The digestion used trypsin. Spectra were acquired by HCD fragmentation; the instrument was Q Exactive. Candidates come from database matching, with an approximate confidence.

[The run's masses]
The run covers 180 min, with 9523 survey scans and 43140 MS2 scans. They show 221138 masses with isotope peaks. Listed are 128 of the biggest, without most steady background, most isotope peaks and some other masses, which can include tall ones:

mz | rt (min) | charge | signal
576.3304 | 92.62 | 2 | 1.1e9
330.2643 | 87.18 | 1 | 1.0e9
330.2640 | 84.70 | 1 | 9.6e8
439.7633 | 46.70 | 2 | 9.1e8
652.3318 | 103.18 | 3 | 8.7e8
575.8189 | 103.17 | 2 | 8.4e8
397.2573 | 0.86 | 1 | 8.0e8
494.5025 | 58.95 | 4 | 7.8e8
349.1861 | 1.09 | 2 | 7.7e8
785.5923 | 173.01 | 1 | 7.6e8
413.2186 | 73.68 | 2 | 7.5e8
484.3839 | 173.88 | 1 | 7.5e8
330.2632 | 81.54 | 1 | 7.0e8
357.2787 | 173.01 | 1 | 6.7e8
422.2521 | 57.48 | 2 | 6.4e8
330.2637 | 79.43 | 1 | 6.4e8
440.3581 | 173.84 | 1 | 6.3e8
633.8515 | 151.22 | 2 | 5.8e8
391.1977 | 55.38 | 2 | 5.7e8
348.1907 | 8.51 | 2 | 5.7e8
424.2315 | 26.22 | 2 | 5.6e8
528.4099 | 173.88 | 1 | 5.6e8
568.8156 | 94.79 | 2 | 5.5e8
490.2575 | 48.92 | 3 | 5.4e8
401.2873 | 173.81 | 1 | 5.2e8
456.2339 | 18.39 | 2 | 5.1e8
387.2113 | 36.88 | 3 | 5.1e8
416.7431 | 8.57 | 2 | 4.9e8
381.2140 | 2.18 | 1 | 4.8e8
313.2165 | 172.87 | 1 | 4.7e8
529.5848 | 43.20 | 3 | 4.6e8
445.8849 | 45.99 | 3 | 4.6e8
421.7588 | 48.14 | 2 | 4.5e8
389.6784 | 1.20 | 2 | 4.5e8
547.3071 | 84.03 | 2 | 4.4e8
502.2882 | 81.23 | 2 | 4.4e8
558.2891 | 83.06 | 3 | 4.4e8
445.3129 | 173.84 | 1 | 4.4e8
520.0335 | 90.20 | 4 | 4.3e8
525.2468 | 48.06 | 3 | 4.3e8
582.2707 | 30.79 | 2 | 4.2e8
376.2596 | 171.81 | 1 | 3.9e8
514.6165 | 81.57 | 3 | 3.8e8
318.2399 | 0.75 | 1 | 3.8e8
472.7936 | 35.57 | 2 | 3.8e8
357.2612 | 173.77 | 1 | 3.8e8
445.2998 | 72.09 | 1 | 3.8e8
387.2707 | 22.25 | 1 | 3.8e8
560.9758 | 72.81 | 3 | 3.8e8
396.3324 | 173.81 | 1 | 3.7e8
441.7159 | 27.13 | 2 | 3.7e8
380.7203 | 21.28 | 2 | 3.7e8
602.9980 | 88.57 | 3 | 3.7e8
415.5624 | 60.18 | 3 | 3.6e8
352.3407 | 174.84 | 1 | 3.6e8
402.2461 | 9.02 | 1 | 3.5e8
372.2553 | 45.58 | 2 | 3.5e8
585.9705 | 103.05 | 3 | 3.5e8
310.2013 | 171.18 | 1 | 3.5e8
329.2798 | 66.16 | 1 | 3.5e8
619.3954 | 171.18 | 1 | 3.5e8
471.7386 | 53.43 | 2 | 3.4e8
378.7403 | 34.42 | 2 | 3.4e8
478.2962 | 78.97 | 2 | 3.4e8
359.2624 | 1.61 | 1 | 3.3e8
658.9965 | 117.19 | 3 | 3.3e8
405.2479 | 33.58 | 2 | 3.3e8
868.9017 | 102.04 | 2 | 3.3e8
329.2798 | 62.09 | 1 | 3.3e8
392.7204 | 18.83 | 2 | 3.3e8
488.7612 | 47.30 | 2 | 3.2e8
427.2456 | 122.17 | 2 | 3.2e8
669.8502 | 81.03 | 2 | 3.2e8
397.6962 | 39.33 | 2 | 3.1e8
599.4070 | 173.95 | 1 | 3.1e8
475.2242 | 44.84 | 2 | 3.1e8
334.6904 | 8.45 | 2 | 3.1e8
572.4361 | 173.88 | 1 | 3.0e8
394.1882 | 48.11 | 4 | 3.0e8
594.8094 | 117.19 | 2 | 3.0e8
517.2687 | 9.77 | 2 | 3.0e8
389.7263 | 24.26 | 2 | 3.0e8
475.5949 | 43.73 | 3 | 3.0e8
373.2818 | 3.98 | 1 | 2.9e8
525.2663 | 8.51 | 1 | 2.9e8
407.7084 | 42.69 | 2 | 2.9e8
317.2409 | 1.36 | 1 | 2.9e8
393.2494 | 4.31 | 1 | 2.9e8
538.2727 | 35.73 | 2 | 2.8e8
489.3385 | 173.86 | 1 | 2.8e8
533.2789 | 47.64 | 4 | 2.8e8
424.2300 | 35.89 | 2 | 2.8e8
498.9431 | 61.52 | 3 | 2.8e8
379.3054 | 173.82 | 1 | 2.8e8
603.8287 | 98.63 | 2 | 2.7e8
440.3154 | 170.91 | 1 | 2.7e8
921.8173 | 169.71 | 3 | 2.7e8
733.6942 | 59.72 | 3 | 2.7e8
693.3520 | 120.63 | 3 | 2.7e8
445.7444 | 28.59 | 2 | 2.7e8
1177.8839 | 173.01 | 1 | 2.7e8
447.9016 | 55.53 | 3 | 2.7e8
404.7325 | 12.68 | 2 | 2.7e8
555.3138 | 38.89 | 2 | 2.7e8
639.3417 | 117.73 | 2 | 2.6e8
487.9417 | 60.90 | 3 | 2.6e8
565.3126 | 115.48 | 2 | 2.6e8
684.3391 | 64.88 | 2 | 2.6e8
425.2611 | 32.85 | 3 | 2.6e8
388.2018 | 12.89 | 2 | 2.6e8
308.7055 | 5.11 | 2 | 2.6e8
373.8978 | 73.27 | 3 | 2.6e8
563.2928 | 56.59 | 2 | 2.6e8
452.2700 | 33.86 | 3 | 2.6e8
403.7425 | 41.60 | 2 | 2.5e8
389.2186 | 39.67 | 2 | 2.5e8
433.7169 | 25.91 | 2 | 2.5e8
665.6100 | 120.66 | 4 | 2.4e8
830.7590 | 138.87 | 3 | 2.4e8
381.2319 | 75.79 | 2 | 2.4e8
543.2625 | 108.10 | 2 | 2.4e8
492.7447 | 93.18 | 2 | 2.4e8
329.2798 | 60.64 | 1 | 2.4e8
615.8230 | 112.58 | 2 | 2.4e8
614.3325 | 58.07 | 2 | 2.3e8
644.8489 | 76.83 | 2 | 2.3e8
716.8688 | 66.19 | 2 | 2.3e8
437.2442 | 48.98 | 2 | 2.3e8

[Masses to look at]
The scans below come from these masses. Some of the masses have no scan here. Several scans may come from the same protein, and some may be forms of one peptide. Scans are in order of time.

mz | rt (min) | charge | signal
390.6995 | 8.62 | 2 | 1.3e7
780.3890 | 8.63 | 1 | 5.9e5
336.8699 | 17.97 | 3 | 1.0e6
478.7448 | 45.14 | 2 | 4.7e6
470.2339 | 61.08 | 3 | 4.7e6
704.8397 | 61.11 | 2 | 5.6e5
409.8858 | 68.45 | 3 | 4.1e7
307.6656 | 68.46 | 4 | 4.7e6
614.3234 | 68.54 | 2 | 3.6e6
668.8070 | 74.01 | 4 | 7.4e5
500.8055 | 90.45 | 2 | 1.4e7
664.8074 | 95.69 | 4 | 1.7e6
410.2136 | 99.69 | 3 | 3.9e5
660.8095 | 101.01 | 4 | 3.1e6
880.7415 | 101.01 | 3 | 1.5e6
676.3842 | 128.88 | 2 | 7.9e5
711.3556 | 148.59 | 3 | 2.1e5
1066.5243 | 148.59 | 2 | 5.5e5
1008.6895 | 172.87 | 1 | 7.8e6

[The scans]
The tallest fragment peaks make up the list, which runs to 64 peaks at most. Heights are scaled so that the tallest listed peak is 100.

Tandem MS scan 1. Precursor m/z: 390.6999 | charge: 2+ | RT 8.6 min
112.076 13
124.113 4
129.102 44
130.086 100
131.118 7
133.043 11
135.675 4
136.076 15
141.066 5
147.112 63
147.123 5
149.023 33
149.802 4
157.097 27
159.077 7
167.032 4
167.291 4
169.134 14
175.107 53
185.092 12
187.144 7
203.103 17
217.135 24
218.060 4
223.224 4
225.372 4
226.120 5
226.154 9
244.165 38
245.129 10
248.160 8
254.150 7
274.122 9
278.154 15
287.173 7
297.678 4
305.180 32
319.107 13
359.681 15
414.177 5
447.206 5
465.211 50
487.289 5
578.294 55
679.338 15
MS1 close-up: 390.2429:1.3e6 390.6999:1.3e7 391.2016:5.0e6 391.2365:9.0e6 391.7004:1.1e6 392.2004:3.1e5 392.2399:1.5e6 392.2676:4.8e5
Fragment matches: 130.09 -> y1-NH3 | 147.11 -> y1 | 578.29 -> y5 | 175.11 -> a2 | 465.21 -> y4 | 129.10 -> y1-H2O | 305.18 -> y3 | 203.10 -> b2 | 679.34 -> y6 | 319.11 -> internal C(cam)GT | 185.09 -> b2-H2O | 133.04 -> Imm-C(cam) | 274.12 -> internal LC(cam) | 248.16 -> y2 | 287.17 -> y3-H2O | 159.08 -> internal GT | 141.07 -> internal GT-H2O | 218.06 -> internal C(cam)G
Rank 1: TTLC(cam)GTK [98%]

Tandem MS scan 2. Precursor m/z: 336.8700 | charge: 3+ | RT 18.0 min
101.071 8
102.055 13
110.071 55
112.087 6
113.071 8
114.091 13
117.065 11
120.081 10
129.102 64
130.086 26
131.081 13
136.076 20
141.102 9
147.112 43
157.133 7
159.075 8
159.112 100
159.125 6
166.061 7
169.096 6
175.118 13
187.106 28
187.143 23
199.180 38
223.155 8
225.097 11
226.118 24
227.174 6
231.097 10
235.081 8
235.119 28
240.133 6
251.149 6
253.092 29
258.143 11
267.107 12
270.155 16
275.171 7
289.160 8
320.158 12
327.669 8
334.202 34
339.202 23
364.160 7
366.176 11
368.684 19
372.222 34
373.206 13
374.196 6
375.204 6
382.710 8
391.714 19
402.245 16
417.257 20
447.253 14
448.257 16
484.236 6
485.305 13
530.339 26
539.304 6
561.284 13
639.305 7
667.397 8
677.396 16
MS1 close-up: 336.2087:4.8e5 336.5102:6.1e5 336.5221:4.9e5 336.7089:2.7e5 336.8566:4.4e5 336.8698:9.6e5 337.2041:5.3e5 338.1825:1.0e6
Fragment matches: 129.10 -> y1-H2O | 110.07 -> Imm-H | 147.11 -> y1 | 199.18 -> a2 | 334.20 -> y5++ | 130.09 -> y1-NH3 | 530.34 -> y4 | 417.26 -> y3 | 391.71 -> y6++ | 448.26 -> y7++ | 366.18 -> internal LDH | 382.71 -> y6-H2O++ | 667.40 -> y5 | 112.09 -> Imm-R-NH3 | 227.17 -> b2 | 240.13 -> b4++
Rank 1: LLDHINRK [99%]

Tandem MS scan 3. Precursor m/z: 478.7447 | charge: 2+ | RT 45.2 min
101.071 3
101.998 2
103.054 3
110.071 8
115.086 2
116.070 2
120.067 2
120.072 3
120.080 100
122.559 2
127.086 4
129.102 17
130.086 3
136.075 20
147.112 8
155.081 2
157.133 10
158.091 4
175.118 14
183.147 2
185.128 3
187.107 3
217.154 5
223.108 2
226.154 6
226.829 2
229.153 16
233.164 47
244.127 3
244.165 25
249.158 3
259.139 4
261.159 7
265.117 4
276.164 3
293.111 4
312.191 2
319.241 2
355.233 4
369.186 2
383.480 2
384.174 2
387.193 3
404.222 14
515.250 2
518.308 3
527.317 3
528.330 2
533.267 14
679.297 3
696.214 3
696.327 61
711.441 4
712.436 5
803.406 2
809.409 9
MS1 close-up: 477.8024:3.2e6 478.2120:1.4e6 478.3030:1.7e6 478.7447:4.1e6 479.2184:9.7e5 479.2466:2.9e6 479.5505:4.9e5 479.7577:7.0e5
Fragment matches: 120.08 -> Imm-F | 696.33 -> y5 | 233.16 -> a2 | 136.08 -> Imm-Y | 533.27 -> y4 | 404.22 -> y3 | 175.12 -> y1 | 809.41 -> y6 | 261.16 -> b2 | 158.09 -> y1-NH3 | 293.11 -> internal YE | 265.12 -> internal YE-CO | 259.14 -> y2-NH3 | 276.16 -> y2 | 387.19 -> y3-NH3 | 101.07 -> Imm-Q | 679.30 -> y5-NH3 | 515.25 -> y4-H2O
Rank 1: FLYEQTR [95%]

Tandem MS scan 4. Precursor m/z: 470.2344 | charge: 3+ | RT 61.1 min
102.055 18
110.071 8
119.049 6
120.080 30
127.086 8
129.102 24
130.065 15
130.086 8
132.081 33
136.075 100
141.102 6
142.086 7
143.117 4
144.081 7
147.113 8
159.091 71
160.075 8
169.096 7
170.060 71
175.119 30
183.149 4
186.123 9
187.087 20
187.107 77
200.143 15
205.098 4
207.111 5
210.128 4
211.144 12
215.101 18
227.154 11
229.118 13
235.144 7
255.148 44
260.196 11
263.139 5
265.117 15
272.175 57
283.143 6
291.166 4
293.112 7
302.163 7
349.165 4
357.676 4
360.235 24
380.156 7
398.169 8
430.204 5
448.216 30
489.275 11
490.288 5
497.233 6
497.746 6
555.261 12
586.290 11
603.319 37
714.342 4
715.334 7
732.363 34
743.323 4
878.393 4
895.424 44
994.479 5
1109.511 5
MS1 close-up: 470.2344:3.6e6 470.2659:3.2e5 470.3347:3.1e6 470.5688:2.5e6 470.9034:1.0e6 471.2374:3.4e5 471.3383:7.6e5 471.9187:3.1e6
Fragment matches: 136.08 -> Imm-Y | 187.11 -> internal DV-CO | 159.09 -> Imm-W | 272.18 -> a2 | 895.42 -> y7 | 603.32 -> y5 | 732.36 -> y6 | 448.22 -> y7++ | 175.12 -> y1 | 360.24 -> y3 | 102.06 -> Imm-E | 215.10 -> internal DV | 265.12 -> internal YE-CO | 229.12 -> internal ID | 555.26 -> y9++ | 586.29 -> y5-NH3 | 489.28 -> y4 | 186.12 -> internal GK | 293.11 -> internal YE | 715.33 -> y6-NH3 | 302.16 -> y5++ | 235.14 -> internal VY-CO | 497.75 -> y8++ | 994.48 -> y8 | 263.14 -> internal VY | 1109.51 -> y9 | 714.34 -> y6-H2O | 878.39 -> y7-NH3 | 357.68 -> y6-H2O++
Rank 1: WIDVYENEGKR [99%]

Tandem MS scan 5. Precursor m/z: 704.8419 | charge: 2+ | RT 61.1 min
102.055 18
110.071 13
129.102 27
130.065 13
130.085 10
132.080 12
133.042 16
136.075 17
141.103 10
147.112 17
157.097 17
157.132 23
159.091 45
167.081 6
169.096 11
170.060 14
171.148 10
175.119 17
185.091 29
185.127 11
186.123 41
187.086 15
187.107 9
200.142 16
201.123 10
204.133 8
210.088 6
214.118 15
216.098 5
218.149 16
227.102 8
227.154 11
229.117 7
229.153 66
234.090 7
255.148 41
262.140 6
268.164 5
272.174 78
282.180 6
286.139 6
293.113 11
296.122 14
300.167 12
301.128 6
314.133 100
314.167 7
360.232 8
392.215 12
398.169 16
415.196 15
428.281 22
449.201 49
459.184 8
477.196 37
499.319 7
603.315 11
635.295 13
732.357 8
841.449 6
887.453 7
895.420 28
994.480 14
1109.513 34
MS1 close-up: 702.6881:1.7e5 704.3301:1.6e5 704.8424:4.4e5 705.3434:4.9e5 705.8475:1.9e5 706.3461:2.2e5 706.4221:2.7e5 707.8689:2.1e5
The same neutral mass as scan 4, in a different charge state and at about the same time. The peaks in common include that scan's y1, y3, y5, y6, y7, y8 and y9.
Fragment matches: 272.17 -> a2 | 159.09 -> Imm-W | 1109.51 -> y9 | 895.42 -> y7 | 102.06 -> Imm-E | 136.08 -> Imm-Y | 175.12 -> y1 | 415.20 -> b3 | 994.48 -> y8 | 300.17 -> b2 | 603.32 -> y5 | 732.36 -> y6 | 360.23 -> y3
Rank 1: WIDVYENEGKR [99%]

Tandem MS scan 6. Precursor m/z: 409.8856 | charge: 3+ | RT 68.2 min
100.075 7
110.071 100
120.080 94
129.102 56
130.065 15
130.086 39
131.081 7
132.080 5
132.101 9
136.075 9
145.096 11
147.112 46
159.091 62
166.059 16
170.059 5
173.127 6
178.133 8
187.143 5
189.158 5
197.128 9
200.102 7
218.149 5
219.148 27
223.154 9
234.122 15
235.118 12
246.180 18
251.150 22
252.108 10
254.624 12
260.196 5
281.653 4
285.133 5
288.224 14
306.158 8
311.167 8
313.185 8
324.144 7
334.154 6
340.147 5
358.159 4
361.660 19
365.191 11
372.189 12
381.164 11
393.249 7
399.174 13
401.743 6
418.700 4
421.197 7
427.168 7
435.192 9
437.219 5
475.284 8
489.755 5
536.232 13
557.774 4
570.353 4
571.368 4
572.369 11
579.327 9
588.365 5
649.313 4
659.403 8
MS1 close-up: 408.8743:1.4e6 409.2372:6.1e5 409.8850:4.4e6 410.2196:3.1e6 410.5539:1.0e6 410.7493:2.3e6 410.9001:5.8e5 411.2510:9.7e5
Fragment matches: 110.07 -> Imm-H | 120.08 -> Imm-F | 159.09 -> Imm-W | 129.10 -> y1-H2O | 147.11 -> y1 | 130.09 -> y1-NH3 | 251.15 -> b2 | 246.18 -> y2 | 536.23 -> internal HNFH | 399.17 -> internal HNF | 372.19 -> y8+++ | 365.19 -> b3 | 252.11 -> internal HN | 579.33 -> y4 | 197.13 -> y3++ | 223.15 -> a2 | 306.16 -> internal WF-CO | 324.14 -> internal HW | 393.25 -> y3 | 334.15 -> internal WF | 285.13 -> internal FH | 649.31 -> b5 | 281.65 -> y4-NH3++ | 557.77 -> y8++
Rank 1: LHNFHWFVK [99%]

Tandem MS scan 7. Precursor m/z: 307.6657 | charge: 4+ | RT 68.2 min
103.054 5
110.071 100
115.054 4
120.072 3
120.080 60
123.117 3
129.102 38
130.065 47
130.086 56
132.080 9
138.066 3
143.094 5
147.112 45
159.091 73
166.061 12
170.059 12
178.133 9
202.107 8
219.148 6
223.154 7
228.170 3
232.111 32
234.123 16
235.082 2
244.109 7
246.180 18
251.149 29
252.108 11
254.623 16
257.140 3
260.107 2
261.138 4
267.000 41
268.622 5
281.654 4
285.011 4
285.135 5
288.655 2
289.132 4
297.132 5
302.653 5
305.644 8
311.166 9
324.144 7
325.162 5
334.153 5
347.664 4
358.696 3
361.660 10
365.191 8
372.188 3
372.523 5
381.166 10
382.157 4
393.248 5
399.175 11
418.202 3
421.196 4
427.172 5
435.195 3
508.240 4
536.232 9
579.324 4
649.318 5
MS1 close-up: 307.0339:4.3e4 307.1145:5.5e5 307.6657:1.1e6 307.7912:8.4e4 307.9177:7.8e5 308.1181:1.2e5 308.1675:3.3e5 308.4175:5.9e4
The same neutral mass as scan 6, in a different charge state and at about the same time. Recurring here: that scan's b2, b3, b5, y1, y2, y3, y4 and y8+++.
Fragment matches: 110.07 -> Imm-H | 159.09 -> Imm-W | 120.08 -> Imm-F | 130.09 -> y1-NH3 | 147.11 -> y1 | 129.10 -> y1-H2O | 251.15 -> b2 | 246.18 -> y2 | 399.18 -> internal HNF | 252.11 -> internal HN | 536.23 -> internal HNFH | 365.19 -> b3 | 324.14 -> internal HW | 223.15 -> a2 | 285.14 -> internal FH | 325.16 -> b5++ | 393.25 -> y3 | 334.15 -> internal WF | 649.32 -> b5 | 281.65 -> y4-NH3++ | 579.32 -> y4 | 228.17 -> y2-H2O | 418.20 -> b6++ | 372.19 -> y8+++ | 358.70 -> y5++ | 257.14 -> internal FH-CO
Rank 1: LHNFHWFVK [99%]

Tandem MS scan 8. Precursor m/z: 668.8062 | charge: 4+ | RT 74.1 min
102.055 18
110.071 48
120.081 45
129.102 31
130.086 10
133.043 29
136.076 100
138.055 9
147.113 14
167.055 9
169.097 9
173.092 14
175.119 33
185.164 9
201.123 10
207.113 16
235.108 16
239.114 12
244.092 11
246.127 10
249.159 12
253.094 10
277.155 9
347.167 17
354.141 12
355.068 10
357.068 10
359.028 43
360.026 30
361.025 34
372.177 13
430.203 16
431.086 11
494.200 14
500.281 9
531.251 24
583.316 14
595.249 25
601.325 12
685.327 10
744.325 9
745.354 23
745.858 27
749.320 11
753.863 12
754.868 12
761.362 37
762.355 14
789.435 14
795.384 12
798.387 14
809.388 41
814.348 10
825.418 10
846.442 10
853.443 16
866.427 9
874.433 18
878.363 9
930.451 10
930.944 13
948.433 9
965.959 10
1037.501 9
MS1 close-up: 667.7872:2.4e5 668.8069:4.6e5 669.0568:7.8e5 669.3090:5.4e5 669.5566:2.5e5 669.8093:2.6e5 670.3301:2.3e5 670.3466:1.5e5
Fragment matches: 136.08 -> Imm-Y | 110.07 -> Imm-H | 809.39 -> b13++ | 761.36 -> b6 | 175.12 -> y1 | 133.04 -> Imm-C(cam) | 745.86 -> b12++ isotope | 595.25 -> y5 | 531.25 -> y5-CH4SO | 745.35 -> b12++ | 874.43 -> b7 | 102.06 -> Imm-E | 347.17 -> y3 | 430.20 -> y4-CH4SO | 583.32 -> b5-H2O | 494.20 -> y4 | 372.18 -> b6-H2O++ | 354.14 -> internal THD | 601.33 -> b5 | 749.32 -> y7-CH4SO | 846.44 -> a7 | 930.45 -> b15++ | 965.96 -> b16++ | 744.33 -> b6-NH3 | 1037.50 -> b8 | 500.28 -> b4 | 878.36 -> y8-CH4SO
Rank 1: RLETTC(cam)IYVTHDQIEAM(ox)TM(ox)GDR [99%]

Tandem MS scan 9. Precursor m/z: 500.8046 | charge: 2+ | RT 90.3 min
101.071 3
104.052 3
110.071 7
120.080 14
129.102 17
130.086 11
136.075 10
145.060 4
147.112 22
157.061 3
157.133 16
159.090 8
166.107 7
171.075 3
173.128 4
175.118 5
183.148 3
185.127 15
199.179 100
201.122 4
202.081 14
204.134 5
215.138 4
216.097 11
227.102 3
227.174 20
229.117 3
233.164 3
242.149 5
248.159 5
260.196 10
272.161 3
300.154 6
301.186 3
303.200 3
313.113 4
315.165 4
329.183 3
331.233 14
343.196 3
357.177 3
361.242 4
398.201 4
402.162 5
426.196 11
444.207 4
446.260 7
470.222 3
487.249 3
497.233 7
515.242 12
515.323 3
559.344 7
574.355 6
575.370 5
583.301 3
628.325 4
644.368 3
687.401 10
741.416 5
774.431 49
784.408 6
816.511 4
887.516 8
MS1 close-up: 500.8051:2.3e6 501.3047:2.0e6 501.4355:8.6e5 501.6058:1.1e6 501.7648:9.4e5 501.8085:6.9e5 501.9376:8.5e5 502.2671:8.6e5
Fragment matches: 199.18 -> a2 | 774.43 -> y8 | 147.11 -> y1 | 227.17 -> b2 | 129.10 -> y1-H2O | 157.13 -> internal AL-CO | 185.13 -> internal AL | 331.23 -> y3 | 130.09 -> y1-NH3 | 216.10 -> internal SGA | 687.40 -> y7 | 260.20 -> y2 | 887.52 -> y9 | 446.26 -> y4 | 559.34 -> y5 | 300.15 -> internal ALD | 242.15 -> internal GAL | 741.42 -> b8 | 201.12 -> internal LS | 145.06 -> internal SG | 173.13 -> internal LS-CO | 229.12 -> internal LD | 357.18 -> internal GALD | 329.18 -> internal LSGA
Rank 1: LLSGALDALK [99%]

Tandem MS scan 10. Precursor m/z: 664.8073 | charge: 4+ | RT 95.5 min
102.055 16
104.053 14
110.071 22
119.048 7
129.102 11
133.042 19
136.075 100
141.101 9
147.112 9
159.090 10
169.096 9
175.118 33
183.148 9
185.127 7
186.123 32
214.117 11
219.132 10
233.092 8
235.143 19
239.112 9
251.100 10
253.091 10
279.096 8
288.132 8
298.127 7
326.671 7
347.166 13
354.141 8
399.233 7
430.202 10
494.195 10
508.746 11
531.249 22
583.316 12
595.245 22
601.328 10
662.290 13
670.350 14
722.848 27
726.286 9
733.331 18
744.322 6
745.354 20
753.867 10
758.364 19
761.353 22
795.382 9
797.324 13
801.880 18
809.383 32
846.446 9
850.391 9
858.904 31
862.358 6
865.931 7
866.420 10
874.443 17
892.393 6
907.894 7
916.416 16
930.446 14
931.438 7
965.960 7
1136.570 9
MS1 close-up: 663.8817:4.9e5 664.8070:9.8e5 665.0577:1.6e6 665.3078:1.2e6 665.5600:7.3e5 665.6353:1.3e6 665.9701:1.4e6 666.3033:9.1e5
Relative to scan 8, the neutral mass is about 16.00 Da lighter. Shared peaks include scan 8's b12++, b13++, b15++, b16++, y1, y3, y4 and y5.
Fragment matches: 136.08 -> Imm-Y | 175.12 -> y1 | 809.38 -> b13++ | 595.25 -> y5 | 110.07 -> Imm-H | 761.35 -> b6 | 531.25 -> y5-CH4SO | 745.35 -> b12++ | 133.04 -> Imm-C(cam) | 874.44 -> b7 | 102.06 -> Imm-E | 930.45 -> b15++ | 104.05 -> Imm-M | 347.17 -> y3 | 662.29 -> y6-CH4SO | 797.32 -> y7 | 583.32 -> b5-H2O | 601.33 -> b5 | 253.09 -> internal HD | 430.20 -> y4-CH4SO | 494.20 -> y4 | 1136.57 -> b9 | 726.29 -> y6 | 239.11 -> internal TH | 846.45 -> a7 | 354.14 -> internal THD | 233.09 -> internal MT | 298.13 -> y5++ | 965.96 -> b16++ | 865.93 -> b14++ | 399.23 -> b3
Rank 1: RLETTC(cam)IYVTHDQIEAMTM(ox)GDR [98%]

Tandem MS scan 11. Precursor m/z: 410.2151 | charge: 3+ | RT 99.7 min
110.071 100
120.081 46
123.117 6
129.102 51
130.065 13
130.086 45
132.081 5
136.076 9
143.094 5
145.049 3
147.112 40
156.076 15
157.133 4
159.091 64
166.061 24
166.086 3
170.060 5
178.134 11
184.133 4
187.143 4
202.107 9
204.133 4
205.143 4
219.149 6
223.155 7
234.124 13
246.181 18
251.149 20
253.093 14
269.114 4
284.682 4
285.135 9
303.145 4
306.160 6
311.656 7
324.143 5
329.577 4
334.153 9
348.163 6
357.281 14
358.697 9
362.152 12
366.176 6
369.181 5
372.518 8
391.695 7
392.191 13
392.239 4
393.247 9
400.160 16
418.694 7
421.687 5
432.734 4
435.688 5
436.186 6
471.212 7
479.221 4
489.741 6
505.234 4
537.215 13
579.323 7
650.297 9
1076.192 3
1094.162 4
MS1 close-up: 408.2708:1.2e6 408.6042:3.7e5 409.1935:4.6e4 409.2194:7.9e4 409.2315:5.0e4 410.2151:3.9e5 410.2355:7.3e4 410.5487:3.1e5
Relative to scan 6, this peptide measures about 0.99 Da heavier. Recurring here: scan 6's b2, y1, y2, y3 and y4. Moved by the same mass, divided by the ion's charge: that scan's b3 to 366.18, b5 to 650.30, y8+++ to 372.52.
Fragment matches: 110.07 -> Imm-H | 159.09 -> Imm-W | 129.10 -> y1-H2O | 120.08 -> Imm-F | 130.09 -> y1-NH3 | 147.11 -> y1 | 251.15 -> b2 | 246.18 -> y2 | 400.16 -> internal HN(deam)F | 253.09 -> internal HN(deam) | 537.22 -> internal HN(deam)FH | 334.15 -> internal WF | 393.25 -> y3 | 285.14 -> internal FH | 358.70 -> y5++ | 650.30 -> b5 | 372.52 -> y8+++ | 471.21 -> internal FHW | 418.69 -> b6++ | 579.32 -> y4 | 223.16 -> a2 | 306.16 -> internal WF-CO | 348.16 -> b3-H2O | 489.74 -> y7++ | 366.18 -> b3 | 324.14 -> internal HW
Rank 1: LHN(deam)FHWFVK [99%]

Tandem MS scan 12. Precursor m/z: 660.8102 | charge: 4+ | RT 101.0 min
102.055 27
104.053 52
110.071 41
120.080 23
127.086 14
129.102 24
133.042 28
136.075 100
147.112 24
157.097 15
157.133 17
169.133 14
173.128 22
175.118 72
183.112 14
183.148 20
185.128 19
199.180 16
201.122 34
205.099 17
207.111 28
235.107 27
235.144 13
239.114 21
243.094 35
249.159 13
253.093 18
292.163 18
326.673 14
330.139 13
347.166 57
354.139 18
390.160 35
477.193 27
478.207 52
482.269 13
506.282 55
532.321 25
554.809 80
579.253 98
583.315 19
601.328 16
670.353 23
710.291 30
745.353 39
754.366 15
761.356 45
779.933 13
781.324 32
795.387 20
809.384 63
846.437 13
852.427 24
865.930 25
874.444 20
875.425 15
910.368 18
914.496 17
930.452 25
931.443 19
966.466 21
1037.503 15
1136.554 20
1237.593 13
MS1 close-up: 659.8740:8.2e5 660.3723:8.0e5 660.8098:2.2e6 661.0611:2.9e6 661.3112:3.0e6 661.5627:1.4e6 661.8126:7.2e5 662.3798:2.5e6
Relative to scan 10, the neutral mass is about 15.99 Da lighter. Shared peaks include scan 10's b6, b7, b12++, b13++, b14++, b15++, y1 and y3. Shifted by that mass: scan 10's y4 to 478.21, y5 to 579.25, y6 to 710.29, y7 to 781.32.
Fragment matches: 136.08 -> Imm-Y | 579.25 -> y5 | 175.12 -> y1 | 809.38 -> b13++ | 347.17 -> y3 | 104.05 -> Imm-M | 478.21 -> y4 | 761.36 -> b6 | 110.07 -> Imm-H | 745.35 -> b12++ | 201.12 -> internal VT | 781.32 -> y7 | 710.29 -> y6 | 133.04 -> Imm-C(cam) | 102.06 -> Imm-E | 930.45 -> b15++ | 865.93 -> b14++ | 173.13 -> internal VT-CO | 239.11 -> internal TH | 874.44 -> b7 | 583.32 -> b5-H2O | 354.14 -> internal THD | 292.16 -> b5-H2O++ | 910.37 -> y8 | 253.09 -> internal HD | 601.33 -> b5 | 1037.50 -> b8 | 183.11 -> internal VT-H2O | 127.09 -> b2-NH3++ | 482.27 -> b4-H2O | 330.14 -> y3-NH3
Rank 1: RLETTC(cam)IYVTHDQIEAMTMGDR [99%]

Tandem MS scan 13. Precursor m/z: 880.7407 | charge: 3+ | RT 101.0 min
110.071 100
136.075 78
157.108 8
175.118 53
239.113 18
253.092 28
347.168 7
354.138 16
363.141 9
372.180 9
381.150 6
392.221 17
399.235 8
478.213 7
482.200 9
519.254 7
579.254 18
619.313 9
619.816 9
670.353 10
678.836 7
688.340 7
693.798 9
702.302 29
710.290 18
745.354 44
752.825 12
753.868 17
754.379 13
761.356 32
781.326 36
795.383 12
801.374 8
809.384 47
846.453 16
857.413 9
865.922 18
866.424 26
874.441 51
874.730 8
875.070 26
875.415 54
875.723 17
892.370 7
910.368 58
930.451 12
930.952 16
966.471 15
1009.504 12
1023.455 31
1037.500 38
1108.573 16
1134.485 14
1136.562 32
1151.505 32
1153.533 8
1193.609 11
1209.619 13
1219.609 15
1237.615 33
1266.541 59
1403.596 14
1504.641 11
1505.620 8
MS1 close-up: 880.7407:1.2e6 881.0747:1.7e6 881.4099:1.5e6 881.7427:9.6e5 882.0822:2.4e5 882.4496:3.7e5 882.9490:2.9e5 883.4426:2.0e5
The same neutral mass as scan 12, in a different charge state and at about the same time. Shared peaks include that scan's b14++, b15++, y1, y3, y5, y6, y7 and y8.
Fragment matches: 110.07 -> Imm-H | 136.08 -> Imm-Y | 1266.54 -> y11 | 910.37 -> y8 | 175.12 -> y1 | 874.44 -> b7 | 809.38 -> b13++ | 745.35 -> b12++ | 1037.50 -> b8 | 781.33 -> y7 | 1237.62 -> b10 | 761.36 -> b6 | 1136.56 -> b9 | 1151.51 -> y10 | 1023.46 -> y9 | 702.30 -> y12++ | 253.09 -> internal HD | 866.42 -> b14++ isotope | 875.07 -> prec-NH3+++ | 239.11 -> internal TH | 710.29 -> y6 | 579.25 -> y5 | 865.92 -> b14++ | 354.14 -> internal THD | 930.95 -> b15++ isotope | 1108.57 -> a9 | 1219.61 -> b10-H2O | 1134.49 -> y10-NH3 | 1403.60 -> y12 | 1209.62 -> a10 | 1009.50 -> a8 | 752.83 -> y13++ | 930.45 -> b15++ | 1504.64 -> y13 | 372.18 -> b6-H2O++ | 693.80 -> y12-NH3++ | 619.82 -> b10++ isotope | 482.20 -> internal THDQ | 857.41 -> b7-NH3 | 619.31 -> b10++ | 874.73 -> prec-H2O+++ | 157.11 -> y1-H2O | 399.24 -> b3 | 519.25 -> b8++ | 678.84 -> b11-H2O++ | 892.37 -> y8-H2O | 347.17 -> y3 | 381.15 -> internal HDQ
Rank 1: RLETTC(cam)IYVTHDQIEAMTMGDR [99%]

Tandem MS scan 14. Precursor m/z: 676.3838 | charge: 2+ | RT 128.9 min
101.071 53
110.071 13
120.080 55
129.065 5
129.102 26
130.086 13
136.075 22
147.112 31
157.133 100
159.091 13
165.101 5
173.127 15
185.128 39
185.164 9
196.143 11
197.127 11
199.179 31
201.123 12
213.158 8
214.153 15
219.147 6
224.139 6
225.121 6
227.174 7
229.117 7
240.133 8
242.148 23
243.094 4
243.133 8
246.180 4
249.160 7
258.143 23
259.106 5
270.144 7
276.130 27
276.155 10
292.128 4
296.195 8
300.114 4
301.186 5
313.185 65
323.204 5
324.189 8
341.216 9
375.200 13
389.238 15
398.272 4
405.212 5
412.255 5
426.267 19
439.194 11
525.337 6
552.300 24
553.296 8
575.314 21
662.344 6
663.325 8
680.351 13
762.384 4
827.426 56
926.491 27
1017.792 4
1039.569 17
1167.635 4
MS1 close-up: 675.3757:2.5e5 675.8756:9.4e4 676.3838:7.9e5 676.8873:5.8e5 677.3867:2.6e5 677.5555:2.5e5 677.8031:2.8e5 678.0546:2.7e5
Fragment matches: 157.13 -> a2 | 313.19 -> b3 | 827.43 -> y6 | 120.08 -> Imm-F | 101.07 -> Imm-Q | 185.13 -> b2 | 147.11 -> y1 | 926.49 -> y7 | 129.10 -> y1-H2O | 552.30 -> y4 | 242.15 -> internal IQ | 258.14 -> y2-H2O | 136.08 -> Imm-Y | 575.31 -> y9-H2O++ | 426.27 -> b4 | 1039.57 -> y8 | 214.15 -> internal IQ-CO | 389.24 -> y3 | 130.09 -> y1-NH3 | 375.20 -> internal VFQ | 439.19 -> internal FQY | 276.16 -> y2 | 185.16 -> internal LV-CO | 341.22 -> internal QLV | 213.16 -> internal LV | 243.13 -> internal LE | 525.34 -> b5 | 662.34 -> y5-H2O | 225.12 -> internal LE-H2O | 405.21 -> y6-H2O++ | 398.27 -> a4 | 1167.64 -> y9 | 292.13 -> internal QY
Rank 1: AIQLVFQYLEK [99%]

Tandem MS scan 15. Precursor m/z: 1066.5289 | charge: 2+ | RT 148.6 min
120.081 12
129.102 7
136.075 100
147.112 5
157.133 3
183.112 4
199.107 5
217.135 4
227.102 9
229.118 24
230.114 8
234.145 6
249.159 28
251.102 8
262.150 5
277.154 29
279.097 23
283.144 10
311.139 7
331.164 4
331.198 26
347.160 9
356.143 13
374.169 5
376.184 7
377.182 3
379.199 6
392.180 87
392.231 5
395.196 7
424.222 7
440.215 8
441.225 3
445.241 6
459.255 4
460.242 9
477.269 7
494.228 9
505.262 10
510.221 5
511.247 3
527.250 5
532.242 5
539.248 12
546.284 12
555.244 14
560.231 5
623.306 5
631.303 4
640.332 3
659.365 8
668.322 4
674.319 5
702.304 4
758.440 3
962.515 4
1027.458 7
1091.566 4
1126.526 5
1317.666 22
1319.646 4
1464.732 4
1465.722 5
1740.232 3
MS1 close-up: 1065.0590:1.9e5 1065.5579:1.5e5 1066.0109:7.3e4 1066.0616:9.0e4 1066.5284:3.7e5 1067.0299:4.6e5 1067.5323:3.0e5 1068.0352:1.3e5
Fragment matches: 136.08 -> Imm-Y | 392.18 -> b3 | 277.15 -> internal YL | 249.16 -> internal YL-CO | 331.20 -> y3 | 229.12 -> b2 | 279.10 -> internal DY | 1317.67 -> y12 | 555.24 -> internal DYLY | 356.14 -> internal PEE | 546.28 -> y5 | 120.08 -> Imm-F | 283.14 -> internal YF-CO | 505.26 -> b4 | 227.10 -> internal PE | 659.37 -> y6 | 440.22 -> internal YLY | 251.10 -> internal DY-CO | 311.14 -> internal YF | 477.27 -> a4 | 129.10 -> y1-H2O | 424.22 -> internal LYF | 234.15 -> y2 | 445.24 -> y4 | 560.23 -> internal PEEGF | 199.11 -> internal PE-CO | 1465.72 -> y13 isotope | 147.11 -> y1 | 374.17 -> b3-H2O | 1091.57 -> y10 | 962.52 -> y9 | 668.32 -> b5 | 1464.73 -> y13 | 640.33 -> a5 | 758.44 -> y7
Rank 1: IDYLYFPEEGFVITNPSK [99%]

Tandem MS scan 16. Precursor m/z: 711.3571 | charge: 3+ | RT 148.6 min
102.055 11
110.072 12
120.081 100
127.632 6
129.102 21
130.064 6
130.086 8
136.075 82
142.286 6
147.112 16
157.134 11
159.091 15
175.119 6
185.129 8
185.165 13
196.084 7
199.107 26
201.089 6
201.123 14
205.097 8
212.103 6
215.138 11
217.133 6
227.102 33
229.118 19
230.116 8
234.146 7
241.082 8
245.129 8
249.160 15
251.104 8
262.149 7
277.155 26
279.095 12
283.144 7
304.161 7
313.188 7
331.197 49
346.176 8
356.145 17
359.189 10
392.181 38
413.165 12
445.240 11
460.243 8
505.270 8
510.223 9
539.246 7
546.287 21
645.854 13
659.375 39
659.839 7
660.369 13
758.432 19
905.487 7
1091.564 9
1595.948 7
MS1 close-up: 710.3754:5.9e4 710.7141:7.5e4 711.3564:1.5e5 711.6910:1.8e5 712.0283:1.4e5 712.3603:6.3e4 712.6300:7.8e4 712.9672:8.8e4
The same neutral mass as scan 15, in a different charge state and at about the same time. The peaks in common include that scan's y1, y2, y3, y4, y5, y6, y7 and y10.
Fragment matches: 120.08 -> Imm-F | 136.08 -> Imm-Y | 331.20 -> y3 | 659.38 -> y6 | 392.18 -> b3 | 227.10 -> internal PE | 199.11 -> internal PE-CO | 277.16 -> internal YL | 129.10 -> y1-H2O | 546.29 -> y5 | 758.43 -> y7 | 229.12 -> b2 | 356.15 -> internal PEE | 147.11 -> y1 | 249.16 -> internal YL-CO | 201.12 -> a2 | 413.17 -> internal PEEG | 279.10 -> internal DY | 445.24 -> y4 | 215.14 -> internal IT | 102.06 -> Imm-E | 1091.56 -> y10 | 130.09 -> y1-NH3 | 245.13 -> internal FP | 251.10 -> internal DY-CO | 505.27 -> b4 | 205.10 -> internal GF | 313.19 -> y3-H2O | 234.15 -> y2 | 217.13 -> internal FP-CO | 212.10 -> internal NP
Rank 1: IDYLYFPEEGFVITNPSK [99%]

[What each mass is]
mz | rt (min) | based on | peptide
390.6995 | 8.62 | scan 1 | TTLC(cam)GTK
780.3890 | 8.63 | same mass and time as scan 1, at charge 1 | TTLC(cam)GTK
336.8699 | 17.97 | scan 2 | LLDHINRK
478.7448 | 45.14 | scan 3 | FLYEQTR
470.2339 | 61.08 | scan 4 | WIDVYENEGKR
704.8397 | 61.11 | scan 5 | WIDVYENEGKR
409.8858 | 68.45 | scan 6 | LHNFHWFVK
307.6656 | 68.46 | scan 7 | LHNFHWFVK
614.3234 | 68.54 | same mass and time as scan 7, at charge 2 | LHNFHWFVK
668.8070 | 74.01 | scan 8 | RLETTC(cam)IYVTHDQIEAM(ox)TM(ox)GDR
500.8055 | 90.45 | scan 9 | LLSGALDALK
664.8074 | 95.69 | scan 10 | RLETTC(cam)IYVTHDQIEAMTM(ox)GDR
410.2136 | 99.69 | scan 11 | LHN(deam)FHWFVK
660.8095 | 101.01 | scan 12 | RLETTC(cam)IYVTHDQIEAMTMGDR
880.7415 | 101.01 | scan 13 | RLETTC(cam)IYVTHDQIEAMTMGDR
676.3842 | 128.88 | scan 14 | AIQLVFQYLEK
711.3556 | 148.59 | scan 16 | IDYLYFPEEGFVITNPSK
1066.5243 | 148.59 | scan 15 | IDYLYFPEEGFVITNPSK
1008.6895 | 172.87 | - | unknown